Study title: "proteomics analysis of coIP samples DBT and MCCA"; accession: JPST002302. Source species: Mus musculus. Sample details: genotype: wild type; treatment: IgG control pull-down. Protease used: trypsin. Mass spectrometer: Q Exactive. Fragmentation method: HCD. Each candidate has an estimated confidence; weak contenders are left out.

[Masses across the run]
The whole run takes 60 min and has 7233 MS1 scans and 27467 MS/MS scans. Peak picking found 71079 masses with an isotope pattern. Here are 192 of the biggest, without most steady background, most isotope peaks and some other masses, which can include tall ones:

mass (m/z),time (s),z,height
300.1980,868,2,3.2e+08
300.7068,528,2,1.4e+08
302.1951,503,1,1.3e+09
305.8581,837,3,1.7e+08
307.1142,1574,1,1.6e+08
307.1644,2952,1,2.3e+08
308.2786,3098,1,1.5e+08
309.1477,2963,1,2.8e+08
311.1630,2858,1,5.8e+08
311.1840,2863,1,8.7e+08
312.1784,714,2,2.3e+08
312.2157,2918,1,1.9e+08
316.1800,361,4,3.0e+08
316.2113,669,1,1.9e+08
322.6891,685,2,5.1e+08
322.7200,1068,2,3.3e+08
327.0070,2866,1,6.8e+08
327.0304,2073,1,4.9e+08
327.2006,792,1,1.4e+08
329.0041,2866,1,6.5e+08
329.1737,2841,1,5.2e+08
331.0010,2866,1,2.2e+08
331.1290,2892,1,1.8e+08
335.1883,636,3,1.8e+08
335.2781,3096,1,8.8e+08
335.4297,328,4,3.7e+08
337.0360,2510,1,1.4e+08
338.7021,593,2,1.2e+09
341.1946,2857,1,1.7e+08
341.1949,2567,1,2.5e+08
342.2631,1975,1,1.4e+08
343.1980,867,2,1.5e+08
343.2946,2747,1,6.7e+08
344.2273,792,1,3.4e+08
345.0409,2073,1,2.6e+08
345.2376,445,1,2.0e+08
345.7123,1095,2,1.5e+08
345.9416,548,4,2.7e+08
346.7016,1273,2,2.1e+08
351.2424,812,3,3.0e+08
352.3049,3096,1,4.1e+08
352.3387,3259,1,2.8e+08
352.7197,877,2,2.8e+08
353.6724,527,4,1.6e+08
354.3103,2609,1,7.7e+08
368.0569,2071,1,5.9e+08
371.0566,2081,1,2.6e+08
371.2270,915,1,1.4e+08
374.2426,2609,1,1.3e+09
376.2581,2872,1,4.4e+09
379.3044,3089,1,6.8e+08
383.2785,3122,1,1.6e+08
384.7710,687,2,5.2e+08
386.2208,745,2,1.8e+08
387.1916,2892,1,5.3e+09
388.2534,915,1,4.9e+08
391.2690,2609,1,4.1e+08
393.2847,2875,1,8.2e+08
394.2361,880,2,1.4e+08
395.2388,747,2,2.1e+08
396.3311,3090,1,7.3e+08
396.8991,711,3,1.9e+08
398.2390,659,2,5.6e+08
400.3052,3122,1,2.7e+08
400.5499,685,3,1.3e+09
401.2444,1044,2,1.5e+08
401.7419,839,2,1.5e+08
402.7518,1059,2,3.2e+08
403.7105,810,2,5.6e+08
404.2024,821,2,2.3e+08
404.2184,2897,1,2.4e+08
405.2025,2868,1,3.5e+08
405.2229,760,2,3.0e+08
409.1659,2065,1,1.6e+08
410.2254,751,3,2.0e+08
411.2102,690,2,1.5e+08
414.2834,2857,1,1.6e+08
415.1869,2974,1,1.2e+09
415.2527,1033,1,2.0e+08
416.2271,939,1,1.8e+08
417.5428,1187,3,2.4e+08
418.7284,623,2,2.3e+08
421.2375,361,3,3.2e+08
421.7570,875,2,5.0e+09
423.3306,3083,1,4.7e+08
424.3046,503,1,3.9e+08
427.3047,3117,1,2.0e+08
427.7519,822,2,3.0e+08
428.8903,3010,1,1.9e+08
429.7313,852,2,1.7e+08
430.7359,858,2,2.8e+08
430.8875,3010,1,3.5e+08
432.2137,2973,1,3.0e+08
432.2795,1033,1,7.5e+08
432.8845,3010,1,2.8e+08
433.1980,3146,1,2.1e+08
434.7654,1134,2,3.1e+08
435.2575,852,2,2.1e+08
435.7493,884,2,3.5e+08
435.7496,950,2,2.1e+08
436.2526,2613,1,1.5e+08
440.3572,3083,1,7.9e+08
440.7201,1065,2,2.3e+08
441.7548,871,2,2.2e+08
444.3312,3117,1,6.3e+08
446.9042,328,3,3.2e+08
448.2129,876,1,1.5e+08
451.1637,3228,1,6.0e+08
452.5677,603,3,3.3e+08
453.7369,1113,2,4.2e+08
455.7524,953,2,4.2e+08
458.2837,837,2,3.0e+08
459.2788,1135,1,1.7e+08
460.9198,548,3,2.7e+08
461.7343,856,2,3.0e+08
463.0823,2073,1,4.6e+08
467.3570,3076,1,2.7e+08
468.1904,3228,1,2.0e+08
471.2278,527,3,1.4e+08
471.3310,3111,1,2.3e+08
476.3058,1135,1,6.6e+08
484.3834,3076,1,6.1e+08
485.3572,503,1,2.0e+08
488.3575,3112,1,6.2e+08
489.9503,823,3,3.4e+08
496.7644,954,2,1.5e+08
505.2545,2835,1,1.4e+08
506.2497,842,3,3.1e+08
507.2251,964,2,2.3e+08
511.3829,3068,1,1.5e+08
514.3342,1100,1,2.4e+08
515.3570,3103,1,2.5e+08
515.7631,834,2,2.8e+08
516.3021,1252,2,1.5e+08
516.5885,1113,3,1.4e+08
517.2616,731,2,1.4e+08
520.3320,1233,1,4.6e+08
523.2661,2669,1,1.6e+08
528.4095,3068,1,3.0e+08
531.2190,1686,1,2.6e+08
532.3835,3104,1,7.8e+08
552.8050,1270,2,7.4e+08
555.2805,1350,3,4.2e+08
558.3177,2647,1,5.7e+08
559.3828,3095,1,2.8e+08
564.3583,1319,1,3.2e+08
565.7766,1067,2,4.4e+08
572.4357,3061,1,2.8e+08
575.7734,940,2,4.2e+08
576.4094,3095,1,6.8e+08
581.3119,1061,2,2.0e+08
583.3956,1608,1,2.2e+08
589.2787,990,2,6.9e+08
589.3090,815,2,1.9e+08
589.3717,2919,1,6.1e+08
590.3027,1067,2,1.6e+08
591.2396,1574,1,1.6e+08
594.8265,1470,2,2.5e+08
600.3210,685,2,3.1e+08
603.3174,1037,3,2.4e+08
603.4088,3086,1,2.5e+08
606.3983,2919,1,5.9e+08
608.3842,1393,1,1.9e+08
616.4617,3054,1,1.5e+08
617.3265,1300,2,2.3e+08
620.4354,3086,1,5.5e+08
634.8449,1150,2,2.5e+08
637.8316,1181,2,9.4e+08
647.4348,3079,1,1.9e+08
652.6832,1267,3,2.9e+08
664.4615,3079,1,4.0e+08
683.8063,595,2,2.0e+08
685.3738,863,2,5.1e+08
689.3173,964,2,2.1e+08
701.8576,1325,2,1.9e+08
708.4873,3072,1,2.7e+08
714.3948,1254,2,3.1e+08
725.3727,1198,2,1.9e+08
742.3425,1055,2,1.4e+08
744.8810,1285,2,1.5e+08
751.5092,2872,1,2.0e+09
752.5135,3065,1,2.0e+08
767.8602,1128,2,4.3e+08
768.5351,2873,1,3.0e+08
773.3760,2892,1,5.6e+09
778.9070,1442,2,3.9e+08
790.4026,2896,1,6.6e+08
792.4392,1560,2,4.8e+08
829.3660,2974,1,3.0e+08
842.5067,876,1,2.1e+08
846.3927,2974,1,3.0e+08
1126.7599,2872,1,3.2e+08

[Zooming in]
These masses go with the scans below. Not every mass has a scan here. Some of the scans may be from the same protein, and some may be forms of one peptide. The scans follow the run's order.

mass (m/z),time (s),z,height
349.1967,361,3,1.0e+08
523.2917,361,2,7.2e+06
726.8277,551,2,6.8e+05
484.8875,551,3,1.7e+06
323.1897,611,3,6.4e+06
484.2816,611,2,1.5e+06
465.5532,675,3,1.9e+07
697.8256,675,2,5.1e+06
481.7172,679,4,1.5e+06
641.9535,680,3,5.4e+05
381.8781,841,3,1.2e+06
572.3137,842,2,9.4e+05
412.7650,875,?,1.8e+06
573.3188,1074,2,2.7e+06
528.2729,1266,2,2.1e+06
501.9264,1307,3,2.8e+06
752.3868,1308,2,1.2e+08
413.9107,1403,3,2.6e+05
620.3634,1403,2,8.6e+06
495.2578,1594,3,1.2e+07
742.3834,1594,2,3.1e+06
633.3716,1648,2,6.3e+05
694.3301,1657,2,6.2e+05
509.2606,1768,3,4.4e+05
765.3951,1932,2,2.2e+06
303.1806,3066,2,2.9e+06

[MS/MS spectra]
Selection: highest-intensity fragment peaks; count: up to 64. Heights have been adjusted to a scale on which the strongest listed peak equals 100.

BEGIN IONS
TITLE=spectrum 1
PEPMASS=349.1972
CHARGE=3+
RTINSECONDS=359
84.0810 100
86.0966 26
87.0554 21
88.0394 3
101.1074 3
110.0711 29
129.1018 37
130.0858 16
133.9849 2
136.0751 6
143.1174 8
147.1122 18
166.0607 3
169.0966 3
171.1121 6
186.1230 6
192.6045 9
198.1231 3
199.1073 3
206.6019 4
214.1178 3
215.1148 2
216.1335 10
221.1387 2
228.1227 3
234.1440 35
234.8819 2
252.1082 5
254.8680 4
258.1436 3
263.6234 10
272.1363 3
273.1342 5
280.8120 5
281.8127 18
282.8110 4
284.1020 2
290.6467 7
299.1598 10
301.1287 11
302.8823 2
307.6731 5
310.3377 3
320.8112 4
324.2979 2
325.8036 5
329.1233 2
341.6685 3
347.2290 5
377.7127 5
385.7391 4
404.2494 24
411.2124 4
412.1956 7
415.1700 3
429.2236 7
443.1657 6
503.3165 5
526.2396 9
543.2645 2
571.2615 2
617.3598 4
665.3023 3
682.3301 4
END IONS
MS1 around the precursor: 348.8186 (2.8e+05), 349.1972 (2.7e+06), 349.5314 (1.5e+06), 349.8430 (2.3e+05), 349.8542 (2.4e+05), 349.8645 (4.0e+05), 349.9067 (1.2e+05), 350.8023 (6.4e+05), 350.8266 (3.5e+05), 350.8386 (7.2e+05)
Top candidate: KYHNVGLSK
Posterior probability: 99%
From: Heterogeneous nuclear ribonucleoprotein D0 (Hnrnpd, Q60668)
Identified fragments:
147.1122,y1
234.1440,y2
347.2290,y3
404.2494,y4
503.3165,y5
617.3598,y6
377.7127,y7²⁺
429.2236,b3
215.1148,b3²⁺
543.2645,b4
272.1363,b4²⁺
129.1018,y1-H2O
130.0858,y1-NH3
216.1335,y2-H2O
411.2124,b3-H2O
412.1956,b3-NH3
206.6019,b3-NH3²⁺
526.2396,b4-NH3
263.6234,b4-NH3²⁺
682.3301,b6-NH3
341.6685,b6-NH3²⁺
101.1074,a1
143.1174,internal-GL-CO
171.1121,internal-GL
186.1230,internal-NV-CO
214.1178,internal-NV
252.1082,internal-HN
258.1436,internal-GLS
273.1342,internal-YH-CO
301.1287,internal-YH
415.1700,internal-YHN
84.0810,immonium K-NH3
86.0966,immonium L/I
87.0554,immonium N
110.0711,immonium H
136.0751,immonium Y

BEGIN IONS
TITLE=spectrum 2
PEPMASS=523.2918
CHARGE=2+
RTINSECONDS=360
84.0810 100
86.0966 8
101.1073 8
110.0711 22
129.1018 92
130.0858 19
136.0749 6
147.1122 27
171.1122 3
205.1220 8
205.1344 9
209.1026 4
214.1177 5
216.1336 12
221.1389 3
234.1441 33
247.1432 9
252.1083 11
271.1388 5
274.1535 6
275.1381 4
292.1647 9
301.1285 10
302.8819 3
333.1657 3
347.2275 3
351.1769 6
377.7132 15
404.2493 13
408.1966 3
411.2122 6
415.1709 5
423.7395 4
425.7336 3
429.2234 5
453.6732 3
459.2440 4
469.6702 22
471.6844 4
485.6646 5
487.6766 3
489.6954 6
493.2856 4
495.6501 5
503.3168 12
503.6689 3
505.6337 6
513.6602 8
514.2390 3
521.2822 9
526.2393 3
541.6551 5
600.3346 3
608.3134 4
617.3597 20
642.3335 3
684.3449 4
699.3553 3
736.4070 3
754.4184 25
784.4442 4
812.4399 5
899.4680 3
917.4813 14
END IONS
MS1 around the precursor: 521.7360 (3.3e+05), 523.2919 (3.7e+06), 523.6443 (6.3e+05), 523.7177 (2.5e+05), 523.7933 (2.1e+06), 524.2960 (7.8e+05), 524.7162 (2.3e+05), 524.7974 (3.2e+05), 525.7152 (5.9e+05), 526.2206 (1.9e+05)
The same neutral mass as scan 1, in a different charge state and at about the same time. Shared peaks include that scan's b3, y1, y2, y3, y4, y5, y6 and y7²⁺.
Top candidate: KYHNVGLSK
Posterior probability: 99%
From: Heterogeneous nuclear ribonucleoprotein D0 (Hnrnpd, Q60668)
Identified fragments:
147.1122,y1
234.1441,y2
347.2275,y3
404.2493,y4
503.3168,y5
617.3597,y6
754.4184,y7
377.7132,y7²⁺
917.4813,y8
459.2440,y8²⁺
292.1647,b2
429.2234,b3
642.3335,b5
699.3553,b6
812.4399,b7
899.4680,b8
129.1018,y1-H2O
130.0858,y1-NH3
216.1336,y2-H2O
600.3346,y6-NH3
736.4070,y7-H2O
274.1535,b2-H2O
275.1381,b2-NH3
411.2122,b3-H2O
526.2393,b4-NH3
101.1073,a1
784.4442,a7
171.1122,internal-GL
214.1177,internal-NV
252.1083,internal-HN
271.1388,internal-NVG
301.1285,internal-YH
351.1769,internal-HNV
408.1966,internal-HNVG
415.1709,internal-YHN
514.2390,internal-YHNV
84.0810,immonium K-NH3
86.0966,immonium L/I
110.0711,immonium H
136.0749,immonium Y

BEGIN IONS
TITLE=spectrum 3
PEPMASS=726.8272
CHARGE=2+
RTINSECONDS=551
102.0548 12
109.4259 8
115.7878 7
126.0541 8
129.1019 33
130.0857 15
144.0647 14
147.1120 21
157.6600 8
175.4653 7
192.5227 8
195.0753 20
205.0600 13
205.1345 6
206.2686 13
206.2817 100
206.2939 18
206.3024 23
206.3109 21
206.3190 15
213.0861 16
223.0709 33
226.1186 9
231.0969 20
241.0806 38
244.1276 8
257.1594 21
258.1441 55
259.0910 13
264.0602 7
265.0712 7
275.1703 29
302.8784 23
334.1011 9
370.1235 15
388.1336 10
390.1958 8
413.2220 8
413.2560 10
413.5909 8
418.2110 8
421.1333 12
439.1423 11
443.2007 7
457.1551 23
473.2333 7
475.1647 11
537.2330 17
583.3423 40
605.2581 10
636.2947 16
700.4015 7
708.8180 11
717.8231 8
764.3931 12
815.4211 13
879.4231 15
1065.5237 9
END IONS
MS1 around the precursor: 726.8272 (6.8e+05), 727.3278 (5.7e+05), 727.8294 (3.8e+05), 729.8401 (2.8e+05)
Top candidate: (+42.01)-ESESVDKVM(+15.99)DQK
Posterior probability: 90%
From: Heterogeneous nuclear ribonucleoprotein D0 (Hnrnpd, Q60668)
Identified fragments:
147.1120,y1
275.1703,y2
390.1958,y3
537.2330,y4
636.2947,y5
764.3931,y6
879.4231,y7
1065.5237,y9
259.0910,b2
388.1336,b3
475.1647,b4
129.1019,y1-H2O
130.0857,y1-NH3
257.1594,y2-H2O
258.1441,y2-NH3
473.2333,y4-CH4SO
815.4211,y7-CH4SO
241.0806,b2-H2O
370.1235,b3-H2O
457.1551,b4-H2O
144.0647,a1
231.0969,a2
717.8231,p-H2O²⁺
102.0548,immonium E

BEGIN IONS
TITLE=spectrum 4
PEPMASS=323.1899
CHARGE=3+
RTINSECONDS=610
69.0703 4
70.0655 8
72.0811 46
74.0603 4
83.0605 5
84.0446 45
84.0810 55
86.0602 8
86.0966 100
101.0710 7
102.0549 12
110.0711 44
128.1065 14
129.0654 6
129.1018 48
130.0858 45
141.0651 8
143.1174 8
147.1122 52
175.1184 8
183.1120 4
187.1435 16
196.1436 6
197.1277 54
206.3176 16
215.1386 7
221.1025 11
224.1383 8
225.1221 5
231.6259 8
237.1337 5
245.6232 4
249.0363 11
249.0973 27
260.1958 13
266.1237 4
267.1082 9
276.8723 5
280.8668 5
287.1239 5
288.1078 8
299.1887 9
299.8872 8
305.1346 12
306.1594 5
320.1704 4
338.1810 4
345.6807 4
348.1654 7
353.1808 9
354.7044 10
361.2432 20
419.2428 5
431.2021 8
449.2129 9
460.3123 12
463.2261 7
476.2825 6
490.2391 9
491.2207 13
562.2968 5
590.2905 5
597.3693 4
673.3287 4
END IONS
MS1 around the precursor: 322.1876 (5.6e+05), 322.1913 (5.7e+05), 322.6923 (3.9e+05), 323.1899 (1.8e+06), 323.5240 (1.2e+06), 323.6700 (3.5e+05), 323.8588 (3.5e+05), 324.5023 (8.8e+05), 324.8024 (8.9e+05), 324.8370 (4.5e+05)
Top candidate: QLEHVTIK
Posterior probability: 99%
From: Laforin (Epm2a, Q9WUA5)
Identified fragments:
147.1122,y1
74.0603,y1²⁺
260.1958,y2
361.2432,y3
460.3123,y4
597.3693,y5
299.1887,y5²⁺
129.1018,y1-H2O
130.0858,y1-NH3
354.7044,y6-H2O²⁺
224.1383,b2-H2O
225.1221,b2-NH3
353.1808,b3-H2O
490.2391,b4-H2O
491.2207,b4-NH3
245.6232,b4-H2O²⁺
590.2905,b5-NH3
345.6807,b6-H2O²⁺
101.0710,a1
187.1435,internal-TI-CO
197.1277,internal-TI-H2O
215.1386,internal-TI
237.1337,internal-HV
249.0973,internal-EH-H2O
267.1082,internal-EH
320.1704,internal-HVT-H2O
338.1810,internal-HVT
72.0811,immonium V
84.0446,immonium E-H2O
84.0810,immonium K-NH3
86.0966,immonium L/I
102.0549,immonium E
110.0711,immonium H

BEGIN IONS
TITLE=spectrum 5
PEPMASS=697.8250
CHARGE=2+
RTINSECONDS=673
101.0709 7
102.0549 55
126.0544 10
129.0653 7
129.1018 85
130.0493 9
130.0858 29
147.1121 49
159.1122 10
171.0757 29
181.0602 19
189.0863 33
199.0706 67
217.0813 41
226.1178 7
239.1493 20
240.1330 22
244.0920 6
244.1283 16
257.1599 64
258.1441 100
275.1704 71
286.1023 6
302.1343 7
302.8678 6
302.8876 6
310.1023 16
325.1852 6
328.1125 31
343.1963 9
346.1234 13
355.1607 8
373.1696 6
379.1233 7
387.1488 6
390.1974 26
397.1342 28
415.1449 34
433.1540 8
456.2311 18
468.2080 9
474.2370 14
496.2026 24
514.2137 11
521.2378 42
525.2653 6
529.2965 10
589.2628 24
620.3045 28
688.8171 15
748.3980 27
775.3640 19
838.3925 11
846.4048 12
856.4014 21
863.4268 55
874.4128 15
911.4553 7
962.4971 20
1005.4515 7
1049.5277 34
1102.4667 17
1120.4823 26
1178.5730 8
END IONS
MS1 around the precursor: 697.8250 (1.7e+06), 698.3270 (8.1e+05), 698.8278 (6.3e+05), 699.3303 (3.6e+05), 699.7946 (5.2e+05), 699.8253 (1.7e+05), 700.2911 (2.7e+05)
Relative to scan 3, this peptide measures about 58.00 Da lighter. Recurring here: scan 3's y1, y2 and y3.
Top candidate: ESESVDKVMDQK
Posterior probability: 99%
From: Heterogeneous nuclear ribonucleoprotein D0 (Hnrnpd, Q60668)
Identified fragments:
147.1121,y1
275.1704,y2
390.1974,y3
521.2378,y4
620.3045,y5
748.3980,y6
863.4268,y7
962.4971,y8
1049.5277,y9
525.2653,y9²⁺
1178.5730,y10
217.0813,b2
346.1234,b3
433.1540,b4
874.4128,b8
1005.4515,b9
1120.4823,b10
129.1018,y1-H2O
130.0858,y1-NH3
257.1599,y2-H2O
258.1441,y2-NH3
373.1696,y3-NH3
846.4048,y7-NH3
199.0706,b2-H2O
328.1125,b3-H2O
415.1449,b4-H2O
514.2137,b5-H2O
856.4014,b8-H2O
1102.4667,b10-H2O
102.0549,a1
189.0863,a2
688.8171,p-H2O²⁺
244.0920,internal-DQ
244.1283,internal-DK
302.1343,internal-SVD
343.1963,internal-VDK
474.2370,internal-DKVM
101.0709,immonium Q

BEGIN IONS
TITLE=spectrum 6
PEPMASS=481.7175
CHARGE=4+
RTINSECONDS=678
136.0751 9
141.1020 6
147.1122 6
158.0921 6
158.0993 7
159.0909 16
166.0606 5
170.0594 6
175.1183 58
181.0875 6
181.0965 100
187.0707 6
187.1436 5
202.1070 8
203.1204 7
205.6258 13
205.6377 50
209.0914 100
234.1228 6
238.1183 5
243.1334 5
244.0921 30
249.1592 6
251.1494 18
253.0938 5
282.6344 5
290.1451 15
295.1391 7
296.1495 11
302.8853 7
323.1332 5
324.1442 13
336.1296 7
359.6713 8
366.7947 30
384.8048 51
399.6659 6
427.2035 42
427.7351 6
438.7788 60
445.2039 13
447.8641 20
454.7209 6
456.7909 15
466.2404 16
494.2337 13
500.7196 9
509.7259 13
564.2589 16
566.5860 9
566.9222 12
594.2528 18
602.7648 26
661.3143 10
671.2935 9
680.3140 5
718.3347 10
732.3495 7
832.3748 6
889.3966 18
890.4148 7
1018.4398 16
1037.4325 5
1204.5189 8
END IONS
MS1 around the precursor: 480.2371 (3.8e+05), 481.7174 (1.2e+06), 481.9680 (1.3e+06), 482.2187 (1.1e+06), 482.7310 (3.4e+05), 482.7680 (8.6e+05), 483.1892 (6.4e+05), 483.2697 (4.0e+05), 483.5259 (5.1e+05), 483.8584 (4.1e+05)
Top candidate: EPGGELHWEGNGPHHDR
Posterior probability: 99%
From: Laforin (Epm2a, Q9WUA5)
Identified fragments:
175.1183,y1
290.1451,y2
427.2035,y3
564.2589,y4
282.6344,y4²⁺
661.3143,y5
718.3347,y6
359.6713,y6²⁺
832.3748,y7
889.3966,y8
445.2039,y8²⁺
1018.4398,y9
509.7259,y9²⁺
1204.5189,y10
602.7648,y10²⁺
671.2935,y11²⁺
447.8641,y11³⁺
566.5860,y15³⁺
158.0921,y1-NH3
500.7196,y9-H2O²⁺
594.2528,y10-NH3²⁺
209.0914,b2-H2O
323.1332,b4-H2O
187.0707,internal-GE
243.1334,internal-EL
244.0921,internal-GGE
251.1494,internal-LH
253.0938,internal-HD
296.1495,internal-HW-CO
324.1442,internal-HW
159.0909,immonium W
566.9222,y15³⁺ isotope

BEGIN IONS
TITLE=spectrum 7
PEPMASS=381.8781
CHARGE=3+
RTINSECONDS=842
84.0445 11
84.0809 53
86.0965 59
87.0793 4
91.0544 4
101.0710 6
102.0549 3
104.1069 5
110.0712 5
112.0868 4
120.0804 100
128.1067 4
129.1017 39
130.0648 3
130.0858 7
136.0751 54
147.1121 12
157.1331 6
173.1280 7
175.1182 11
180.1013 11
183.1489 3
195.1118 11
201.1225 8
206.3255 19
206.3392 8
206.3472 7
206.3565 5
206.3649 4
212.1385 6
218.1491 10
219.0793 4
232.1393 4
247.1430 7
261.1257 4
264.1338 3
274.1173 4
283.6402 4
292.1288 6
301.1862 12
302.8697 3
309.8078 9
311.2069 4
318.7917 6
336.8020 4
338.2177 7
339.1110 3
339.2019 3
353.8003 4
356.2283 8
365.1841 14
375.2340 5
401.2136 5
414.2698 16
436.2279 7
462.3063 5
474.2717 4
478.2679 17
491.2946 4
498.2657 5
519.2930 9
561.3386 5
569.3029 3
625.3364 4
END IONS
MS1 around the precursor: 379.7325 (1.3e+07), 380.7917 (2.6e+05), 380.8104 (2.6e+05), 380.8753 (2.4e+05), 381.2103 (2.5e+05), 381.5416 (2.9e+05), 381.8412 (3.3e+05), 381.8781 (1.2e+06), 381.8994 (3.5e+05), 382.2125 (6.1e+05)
Top candidate: KVQYFIM(+15.99)AK
Posterior probability: 99%
From: Laforin (Epm2a, Q9WUA5)
Identified fragments:
147.1121,y1
218.1491,y2
365.1841,y3
478.2679,y4
625.3364,y5
356.2283,b3
519.2930,b4
129.1017,y1-H2O
130.0858,y1-NH3
201.1225,y2-NH3
301.1862,y3-CH4SO
414.2698,y4-CH4SO
561.3386,y5-CH4SO
338.2177,b3-H2O
339.2019,b3-NH3
491.2946,a4
219.0793,internal-M(+15.99)A
261.1257,internal-IM(+15.99)
264.1338,internal-QY-CO
292.1288,internal-QY
84.0445,immonium Q-NH3
84.0809,immonium K-NH3
86.0965,immonium L/I
101.0710,immonium Q
120.0804,immonium F
136.0751,immonium Y

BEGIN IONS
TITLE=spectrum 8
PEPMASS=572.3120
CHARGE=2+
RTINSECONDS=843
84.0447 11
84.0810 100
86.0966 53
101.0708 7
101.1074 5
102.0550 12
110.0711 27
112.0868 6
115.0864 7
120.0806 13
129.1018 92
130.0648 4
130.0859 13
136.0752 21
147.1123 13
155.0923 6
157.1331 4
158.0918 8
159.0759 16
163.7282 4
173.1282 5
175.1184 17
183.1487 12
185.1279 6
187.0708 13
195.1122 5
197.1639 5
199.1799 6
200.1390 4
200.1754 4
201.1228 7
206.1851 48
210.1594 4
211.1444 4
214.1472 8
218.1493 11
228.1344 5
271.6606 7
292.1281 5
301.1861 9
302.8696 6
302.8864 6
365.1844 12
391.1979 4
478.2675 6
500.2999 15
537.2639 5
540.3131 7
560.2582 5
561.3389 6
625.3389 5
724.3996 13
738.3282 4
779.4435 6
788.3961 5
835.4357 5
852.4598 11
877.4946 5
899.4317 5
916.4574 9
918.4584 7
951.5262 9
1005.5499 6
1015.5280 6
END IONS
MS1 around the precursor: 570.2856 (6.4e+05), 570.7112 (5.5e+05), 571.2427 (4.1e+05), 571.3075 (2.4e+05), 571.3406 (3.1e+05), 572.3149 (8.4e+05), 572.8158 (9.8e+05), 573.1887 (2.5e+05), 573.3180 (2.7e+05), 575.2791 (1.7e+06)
Same neutral mass as scan 7, at another charge and at about the same time. Shared peaks include scan 7's y1, y2, y3, y4 and y5.
Top candidate: KVQYFIM(+15.99)AK
Posterior probability: 99%
From: Laforin (Epm2a, Q9WUA5)
Identified fragments:
147.1123,y1
218.1493,y2
365.1844,y3
478.2675,y4
625.3389,y5
788.3961,y6
916.4574,y7
1015.5280,y8
779.4435,b6
129.1018,y1-H2O
130.0859,y1-NH3
200.1390,y2-H2O
201.1228,y2-NH3
301.1861,y3-CH4SO
561.3389,y5-CH4SO
724.3996,y6-CH4SO
852.4598,y7-CH4SO
899.4317,y7-NH3
951.5262,y8-CH4SO
210.1594,b2-H2O
211.1444,b2-NH3
101.1074,a1
200.1754,a2
540.3131,p-CH4SO²⁺
391.1979,internal-VQY
84.0447,immonium Q-NH3
84.0810,immonium K-NH3
86.0966,immonium L/I
101.0708,immonium Q
120.0806,immonium F
136.0752,immonium Y

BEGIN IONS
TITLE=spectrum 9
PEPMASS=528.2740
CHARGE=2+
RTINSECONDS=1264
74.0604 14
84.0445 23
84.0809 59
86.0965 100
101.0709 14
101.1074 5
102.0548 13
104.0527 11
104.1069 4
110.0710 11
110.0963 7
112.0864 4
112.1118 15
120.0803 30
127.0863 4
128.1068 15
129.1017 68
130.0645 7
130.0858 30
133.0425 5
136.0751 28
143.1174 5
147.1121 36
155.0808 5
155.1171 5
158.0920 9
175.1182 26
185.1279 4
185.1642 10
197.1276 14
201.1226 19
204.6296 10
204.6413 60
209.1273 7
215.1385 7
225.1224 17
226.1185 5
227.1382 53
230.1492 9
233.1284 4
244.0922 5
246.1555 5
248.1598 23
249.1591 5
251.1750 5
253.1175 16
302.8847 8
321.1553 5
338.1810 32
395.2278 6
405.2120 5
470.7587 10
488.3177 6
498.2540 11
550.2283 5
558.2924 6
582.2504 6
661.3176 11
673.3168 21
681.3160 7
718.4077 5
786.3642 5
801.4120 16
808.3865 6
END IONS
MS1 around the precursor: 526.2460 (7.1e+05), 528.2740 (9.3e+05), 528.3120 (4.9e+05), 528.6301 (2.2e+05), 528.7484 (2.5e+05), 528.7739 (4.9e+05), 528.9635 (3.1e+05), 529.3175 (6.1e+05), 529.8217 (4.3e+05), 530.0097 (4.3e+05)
Top candidate: (+26.02)-DLKDYFTK
Posterior probability: 65%
From: Heterogeneous nuclear ribonucleoprotein A/B (Hnrnpab, Q99020), if the peptide is right
Identified fragments:
147.1121,y1
248.1598,y2
395.2278,y3
558.2924,y4
673.3168,y5
801.4120,y6
498.2540,b4
661.3176,b5
808.3865,b6
129.1017,y1-H2O
130.0858,y1-NH3
230.1492,y2-H2O
227.1382,a2
74.0604,immonium T
84.0809,immonium K-NH3
86.0965,immonium L/I
101.1074,immonium K
120.0803,immonium F
136.0751,immonium Y

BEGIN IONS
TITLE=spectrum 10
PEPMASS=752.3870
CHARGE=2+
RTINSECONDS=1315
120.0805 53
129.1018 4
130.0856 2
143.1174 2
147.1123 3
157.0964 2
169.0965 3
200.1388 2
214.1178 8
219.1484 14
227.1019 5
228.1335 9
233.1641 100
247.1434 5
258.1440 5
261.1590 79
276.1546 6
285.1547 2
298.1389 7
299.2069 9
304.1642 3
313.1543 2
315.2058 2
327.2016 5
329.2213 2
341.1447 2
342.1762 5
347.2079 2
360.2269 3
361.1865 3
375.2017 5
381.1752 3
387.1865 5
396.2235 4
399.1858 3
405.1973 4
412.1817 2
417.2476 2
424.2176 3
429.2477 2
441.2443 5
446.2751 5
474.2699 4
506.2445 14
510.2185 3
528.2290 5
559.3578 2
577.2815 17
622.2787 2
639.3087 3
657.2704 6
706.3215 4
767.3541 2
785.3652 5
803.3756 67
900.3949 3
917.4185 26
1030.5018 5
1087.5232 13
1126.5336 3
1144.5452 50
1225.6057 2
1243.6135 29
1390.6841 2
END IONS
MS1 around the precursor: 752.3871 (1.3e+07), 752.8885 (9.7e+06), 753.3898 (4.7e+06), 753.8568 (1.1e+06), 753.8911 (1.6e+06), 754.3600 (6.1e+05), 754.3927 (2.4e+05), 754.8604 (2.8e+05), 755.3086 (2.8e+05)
Top candidate: IFVGGLNPEATEEK
Posterior probability: 99%
From: Heterogeneous nuclear ribonucleoprotein A/B (Hnrnpab, Q99020)
Identified fragments:
147.1123,y1
276.1546,y2
405.1973,y3
506.2445,y4
577.2815,y5
706.3215,y6
803.3756,y7
917.4185,y8
1030.5018,y9
1087.5232,y10
1144.5452,y11
1243.6135,y12
1390.6841,y13
261.1590,b2
360.2269,b3
417.2476,b4
474.2699,b5
129.1018,y1-H2O
130.0856,y1-NH3
258.1440,y2-H2O
387.1865,y3-H2O
785.3652,y7-H2O
900.3949,y8-NH3
1126.5336,y11-H2O
1225.6057,y12-H2O
233.1641,a2
446.2751,a5
157.0964,internal-VG
200.1388,internal-LN-CO
214.1178,internal-VGG
219.1484,internal-FV-CO
227.1019,internal-PE
228.1335,internal-LN
247.1434,internal-FV
285.1547,internal-GLN
298.1389,internal-PEA
304.1642,internal-FVG
327.2016,internal-VGGL
341.1447,internal-NPE
342.1762,internal-GGLN
361.1865,internal-FVGG
399.1858,internal-PEAT
412.1817,internal-NPEA
528.2290,internal-PEATE
657.2704,internal-PEATEE
120.0805,immonium F

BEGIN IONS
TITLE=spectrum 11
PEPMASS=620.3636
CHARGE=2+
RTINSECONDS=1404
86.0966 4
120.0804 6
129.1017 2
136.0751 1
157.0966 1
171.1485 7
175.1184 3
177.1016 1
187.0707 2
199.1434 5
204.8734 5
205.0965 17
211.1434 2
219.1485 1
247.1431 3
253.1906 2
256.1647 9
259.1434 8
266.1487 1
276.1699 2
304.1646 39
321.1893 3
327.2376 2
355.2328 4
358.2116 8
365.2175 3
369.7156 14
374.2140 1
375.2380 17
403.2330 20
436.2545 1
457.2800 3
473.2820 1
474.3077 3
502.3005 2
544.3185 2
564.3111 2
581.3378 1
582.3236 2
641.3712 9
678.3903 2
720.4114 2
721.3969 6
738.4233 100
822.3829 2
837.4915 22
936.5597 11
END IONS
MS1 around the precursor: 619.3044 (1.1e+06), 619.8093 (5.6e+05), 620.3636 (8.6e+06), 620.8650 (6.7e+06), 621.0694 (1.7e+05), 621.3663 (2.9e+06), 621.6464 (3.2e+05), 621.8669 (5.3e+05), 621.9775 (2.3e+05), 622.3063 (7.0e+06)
Top candidate: FGVVVPPAVAGAR
Posterior probability: 99%
From: Laforin (Epm2a, Q9WUA5)
Identified fragments:
175.1184,y1
374.2140,y4
473.2820,y5
544.3185,y6
641.3712,y7
321.1893,y7²⁺
738.4233,y8
369.7156,y8²⁺
837.4915,y9
936.5597,y10
205.0965,b2
304.1646,b3
403.2330,b4
502.3005,b5
721.3969,y8-NH3
581.3378,b6-H2O
678.3903,b7-H2O
177.1016,a2
276.1699,a3
375.2380,a4
474.3077,a5
129.1017,internal-GV-CO
157.0966,internal-GV
171.1485,internal-VV-CO
199.1434,internal-VV
256.1647,internal-GVV
266.1487,internal-PPA
355.2328,internal-GVVV
365.2175,internal-VPPA
436.2545,internal-PPAVA
120.0804,immonium F

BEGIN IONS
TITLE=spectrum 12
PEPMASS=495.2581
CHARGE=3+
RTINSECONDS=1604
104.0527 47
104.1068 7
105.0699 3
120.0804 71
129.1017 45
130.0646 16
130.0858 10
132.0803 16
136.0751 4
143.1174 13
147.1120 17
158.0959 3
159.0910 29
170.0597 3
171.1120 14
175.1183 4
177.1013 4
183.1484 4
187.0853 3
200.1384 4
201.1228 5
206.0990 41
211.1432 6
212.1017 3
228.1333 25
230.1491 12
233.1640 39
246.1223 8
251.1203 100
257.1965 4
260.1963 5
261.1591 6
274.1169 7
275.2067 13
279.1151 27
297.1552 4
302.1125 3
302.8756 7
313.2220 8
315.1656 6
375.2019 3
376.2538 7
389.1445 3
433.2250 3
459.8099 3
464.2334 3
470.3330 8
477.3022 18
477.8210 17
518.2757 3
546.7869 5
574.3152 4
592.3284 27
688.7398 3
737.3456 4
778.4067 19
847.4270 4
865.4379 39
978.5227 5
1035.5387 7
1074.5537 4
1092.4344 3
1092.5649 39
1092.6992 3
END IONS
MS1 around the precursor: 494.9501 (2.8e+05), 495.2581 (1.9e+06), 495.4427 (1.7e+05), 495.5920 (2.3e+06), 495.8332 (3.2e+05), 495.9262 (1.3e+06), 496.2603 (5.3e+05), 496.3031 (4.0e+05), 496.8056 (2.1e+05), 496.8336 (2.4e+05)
Top candidate: MFIGGLSWDTTKK
Posterior probability: 99%
From: Heterogeneous nuclear ribonucleoprotein D0 (Hnrnpd, Q60668)
Identified fragments:
147.1120,y1
275.2067,y2
376.2538,y3
477.3022,y4
592.3284,y5
778.4067,y6
865.4379,y7
433.2250,y7²⁺
978.5227,y8
1035.5387,y9
518.2757,y9²⁺
1092.5649,y10
546.7869,y10²⁺
279.1151,b2
129.1017,y1-H2O
130.0858,y1-NH3
257.1965,y2-H2O
230.1491,y4-H2O²⁺
574.3152,y5-H2O
847.4270,y7-H2O
1074.5537,y10-H2O
251.1203,a2
143.1174,internal-IG-CO
171.1120,internal-IG
201.1228,internal-LS
228.1333,internal-IGG
233.1640,internal-FI-CO
246.1223,internal-SW-CO
261.1591,internal-FI
274.1169,internal-SW
302.1125,internal-WD
315.1656,internal-GGLS
375.2019,internal-FIGG
389.1445,internal-SWD
104.0527,immonium M
120.0804,immonium F
159.0910,immonium W

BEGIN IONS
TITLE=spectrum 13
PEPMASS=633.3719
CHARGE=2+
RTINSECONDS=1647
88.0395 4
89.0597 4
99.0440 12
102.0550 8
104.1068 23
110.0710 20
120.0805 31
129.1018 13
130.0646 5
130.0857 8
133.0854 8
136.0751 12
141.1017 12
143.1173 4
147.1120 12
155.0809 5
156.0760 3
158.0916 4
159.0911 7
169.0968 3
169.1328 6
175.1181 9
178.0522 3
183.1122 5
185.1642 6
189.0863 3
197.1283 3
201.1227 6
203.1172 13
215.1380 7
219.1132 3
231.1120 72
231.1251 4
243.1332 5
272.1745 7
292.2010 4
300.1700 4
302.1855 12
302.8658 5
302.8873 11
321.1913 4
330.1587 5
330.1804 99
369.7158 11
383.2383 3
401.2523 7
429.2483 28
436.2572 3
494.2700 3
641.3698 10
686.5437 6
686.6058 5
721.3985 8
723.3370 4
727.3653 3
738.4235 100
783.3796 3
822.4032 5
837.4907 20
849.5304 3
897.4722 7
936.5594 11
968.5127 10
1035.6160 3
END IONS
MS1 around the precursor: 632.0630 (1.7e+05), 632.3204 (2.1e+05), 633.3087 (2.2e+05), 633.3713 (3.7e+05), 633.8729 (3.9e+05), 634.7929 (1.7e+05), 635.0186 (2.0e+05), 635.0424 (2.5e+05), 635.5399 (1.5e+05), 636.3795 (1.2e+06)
Against scan 11, this peptide measures about 26.02 Da heavier. Shared peaks include that scan's y1, y7, y7²⁺, y8, y8²⁺, y9 and y10. Shifted by that mass: that scan's b2 to 231.1120, b3 to 330.1804, b4 to 429.2483.
Top candidate: (+26.02)-FGVVVPPAVAGAR
Posterior probability: 85%
From: Laforin (Epm2a, Q9WUA5)
Identified fragments:
175.1181,y1
641.3698,y7
321.1913,y7²⁺
738.4235,y8
369.7158,y8²⁺
837.4907,y9
936.5594,y10
231.1120,b2
330.1804,b3
429.2483,b4
158.0916,y1-NH3
721.3985,y8-NH3
203.1172,a2
302.1855,a3
401.2523,a4
141.1017,internal-PA-CO
169.0968,internal-PA
169.1328,internal-VP-CO
197.1283,internal-VP
436.2572,internal-PPAVA
120.0805,immonium F

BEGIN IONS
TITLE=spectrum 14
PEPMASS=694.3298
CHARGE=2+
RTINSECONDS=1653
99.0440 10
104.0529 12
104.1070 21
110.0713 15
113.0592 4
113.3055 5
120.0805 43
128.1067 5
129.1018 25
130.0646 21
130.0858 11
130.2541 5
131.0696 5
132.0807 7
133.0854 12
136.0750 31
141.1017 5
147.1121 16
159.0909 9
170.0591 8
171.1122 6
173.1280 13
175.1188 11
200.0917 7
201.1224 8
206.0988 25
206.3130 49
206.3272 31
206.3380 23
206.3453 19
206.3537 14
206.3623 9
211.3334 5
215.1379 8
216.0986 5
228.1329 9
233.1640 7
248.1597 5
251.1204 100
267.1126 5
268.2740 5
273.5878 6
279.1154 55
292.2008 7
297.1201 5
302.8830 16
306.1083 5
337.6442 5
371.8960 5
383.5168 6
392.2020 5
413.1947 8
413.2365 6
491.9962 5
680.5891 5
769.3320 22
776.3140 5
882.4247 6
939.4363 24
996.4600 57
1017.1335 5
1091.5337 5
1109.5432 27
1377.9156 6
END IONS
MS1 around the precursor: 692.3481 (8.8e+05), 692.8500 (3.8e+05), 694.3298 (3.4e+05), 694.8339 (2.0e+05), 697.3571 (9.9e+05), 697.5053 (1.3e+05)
Relative to scan 12, the neutral mass is about 96.11 Da lighter. Shared peaks include scan 12's b2 and y1. Shifted by that mass: scan 12's y7 to 769.3320 (y6 here), y8 to 882.4247 (y7 here), y9 to 939.4363 (y8 here), y10 to 996.4600 (y9 here).
Top candidate: MFIGGLSW(+31.99)DTTK
Posterior probability: 85%
From: Heterogeneous nuclear ribonucleoprotein D0 (Hnrnpd, Q60668)
Identified fragments:
147.1121,y1
248.1597,y2
769.3320,y6
882.4247,y7
939.4363,y8
996.4600,y9
1109.5432,y10
279.1154,b2
392.2020,b3
129.1018,y1-H2O
130.0858,y1-NH3
1091.5337,y10-H2O
251.1204,a2
171.1122,internal-IG
173.1280,internal-LS-CO
201.1224,internal-LS
228.1329,internal-IGG
306.1083,internal-SW(+31.99)
104.0529,immonium M
120.0805,immonium F
159.0909,immonium W

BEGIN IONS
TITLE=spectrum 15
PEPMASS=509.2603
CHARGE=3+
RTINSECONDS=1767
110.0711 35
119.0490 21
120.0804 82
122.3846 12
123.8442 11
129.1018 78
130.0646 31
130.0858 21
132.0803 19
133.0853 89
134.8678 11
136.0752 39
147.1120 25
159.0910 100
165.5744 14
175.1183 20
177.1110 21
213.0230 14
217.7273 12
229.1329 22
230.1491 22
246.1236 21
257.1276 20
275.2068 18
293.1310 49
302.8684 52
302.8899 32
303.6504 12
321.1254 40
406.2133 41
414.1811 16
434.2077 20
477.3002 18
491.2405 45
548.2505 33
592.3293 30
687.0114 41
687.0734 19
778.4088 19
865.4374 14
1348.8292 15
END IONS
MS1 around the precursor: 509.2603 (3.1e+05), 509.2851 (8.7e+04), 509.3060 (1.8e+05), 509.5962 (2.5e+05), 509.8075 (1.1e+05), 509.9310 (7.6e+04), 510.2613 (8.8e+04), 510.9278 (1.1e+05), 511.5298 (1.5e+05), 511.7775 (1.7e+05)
Compared with scan 12, the neutral mass is about 42.01 Da heavier. The peaks in common include that scan's y1, y2, y4, y5, y6 and y7. Shifted by that mass: that scan's b2 to 321.1254.
Top candidate: (+42.01)-MFIGGLSWDTTKK
Posterior probability: 90%
From: Heterogeneous nuclear ribonucleoprotein D0 (Hnrnpd, Q60668)
Identified fragments:
147.1120,y1
275.2068,y2
477.3002,y4
592.3293,y5
778.4088,y6
865.4374,y7
321.1254,b2
434.2077,b3
548.2505,b5
129.1018,y1-H2O
130.0858,y1-NH3
230.1491,y4-H2O²⁺
293.1310,a2
406.2133,a3
120.0804,immonium F
159.0910,immonium W

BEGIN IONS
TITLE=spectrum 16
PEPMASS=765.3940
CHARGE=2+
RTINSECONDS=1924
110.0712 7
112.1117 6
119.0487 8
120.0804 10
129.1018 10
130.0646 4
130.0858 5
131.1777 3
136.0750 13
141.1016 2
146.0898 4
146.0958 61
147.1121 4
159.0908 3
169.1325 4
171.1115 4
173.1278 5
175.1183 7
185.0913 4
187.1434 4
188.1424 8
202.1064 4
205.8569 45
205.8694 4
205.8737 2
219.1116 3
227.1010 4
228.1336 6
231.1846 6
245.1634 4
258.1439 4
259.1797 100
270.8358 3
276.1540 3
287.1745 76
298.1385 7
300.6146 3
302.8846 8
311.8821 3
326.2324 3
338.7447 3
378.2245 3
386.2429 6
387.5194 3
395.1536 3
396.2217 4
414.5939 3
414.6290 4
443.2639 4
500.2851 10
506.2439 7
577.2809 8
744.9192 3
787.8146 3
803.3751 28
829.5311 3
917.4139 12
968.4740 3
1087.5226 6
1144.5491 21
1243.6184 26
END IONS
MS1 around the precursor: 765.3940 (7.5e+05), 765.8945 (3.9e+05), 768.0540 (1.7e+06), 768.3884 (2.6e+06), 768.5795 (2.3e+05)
Compared with scan 10, this peptide measures about 26.01 Da heavier. Shared peaks include scan 10's y2, y4, y5, y7, y8, y10, y11 and y12. Moved by the same mass: scan 10's b2 to 287.1745, b3 to 386.2429, b4 to 443.2639, b5 to 500.2851.
Top candidate: (+26.02)-IFVGGLNPEATEEK
Posterior probability: 85%
From: Heterogeneous nuclear ribonucleoprotein A/B (Hnrnpab, Q99020)
Identified fragments:
147.1121,y1
276.1540,y2
506.2439,y4
577.2809,y5
803.3751,y7
917.4139,y8
1087.5226,y10
1144.5491,y11
1243.6184,y12
287.1745,b2
386.2429,b3
443.2639,b4
500.2851,b5
129.1018,y1-H2O
130.0858,y1-NH3
258.1439,y2-H2O
112.1117,a1
259.1797,a2
171.1115,internal-GL
227.1010,internal-PE
228.1336,internal-LN
298.1385,internal-PEA
120.0804,immonium F

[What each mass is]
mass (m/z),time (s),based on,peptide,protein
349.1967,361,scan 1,KYHNVGLSK,Hnrnpd
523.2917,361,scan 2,KYHNVGLSK,Hnrnpd
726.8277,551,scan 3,(+42.01)-ESESVDKVM(+15.99)DQK,Hnrnpd
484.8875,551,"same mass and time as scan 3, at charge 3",(+42.01)-ESESVDKVM(+15.99)DQK,Hnrnpd
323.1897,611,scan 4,QLEHVTIK,Epm2a
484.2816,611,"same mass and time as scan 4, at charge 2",QLEHVTIK,Epm2a
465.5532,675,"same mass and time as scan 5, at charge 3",ESESVDKVMDQK,Hnrnpd
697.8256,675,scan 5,ESESVDKVMDQK,Hnrnpd
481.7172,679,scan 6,EPGGELHWEGNGPHHDR,Epm2a
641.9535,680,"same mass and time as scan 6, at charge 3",EPGGELHWEGNGPHHDR,Epm2a
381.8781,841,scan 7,KVQYFIM(+15.99)AK,Epm2a
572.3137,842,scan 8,KVQYFIM(+15.99)AK,Epm2a
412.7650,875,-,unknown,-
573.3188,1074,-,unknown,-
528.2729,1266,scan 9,(+26.02)-DLKDYFTK (uncertain),"Hnrnpab, if the peptide is right"
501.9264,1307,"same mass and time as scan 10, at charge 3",IFVGGLNPEATEEK,Hnrnpab
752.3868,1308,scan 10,IFVGGLNPEATEEK,Hnrnpab
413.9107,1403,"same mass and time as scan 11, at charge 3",FGVVVPPAVAGAR,Epm2a
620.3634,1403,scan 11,FGVVVPPAVAGAR,Epm2a
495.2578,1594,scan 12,MFIGGLSWDTTKK,Hnrnpd
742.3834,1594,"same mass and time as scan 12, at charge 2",MFIGGLSWDTTKK,Hnrnpd
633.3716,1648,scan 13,(+26.02)-FGVVVPPAVAGAR,Epm2a
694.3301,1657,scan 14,MFIGGLSW(+31.99)DTTK,Hnrnpd
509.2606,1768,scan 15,(+42.01)-MFIGGLSWDTTKK,Hnrnpd
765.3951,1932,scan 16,(+26.02)-IFVGGLNPEATEEK,Hnrnpab
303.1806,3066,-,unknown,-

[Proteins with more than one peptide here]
- Scans 1, 2, 3, 5, 12, 14 and 15: 4 peptides of Heterogeneous nuclear ribonucleoprotein D0 (Hnrnpd, Q60668). These scans cover residues 99-111, 147-158 and 243-251 of its 355 residues.
- Scans 4, 6, 7, 8, 11 and 13: 4 peptides of Laforin (Epm2a, Q9WUA5). These scans cover residues 5-17, 91-107, 171-178 and 290-298 of its 330 residues.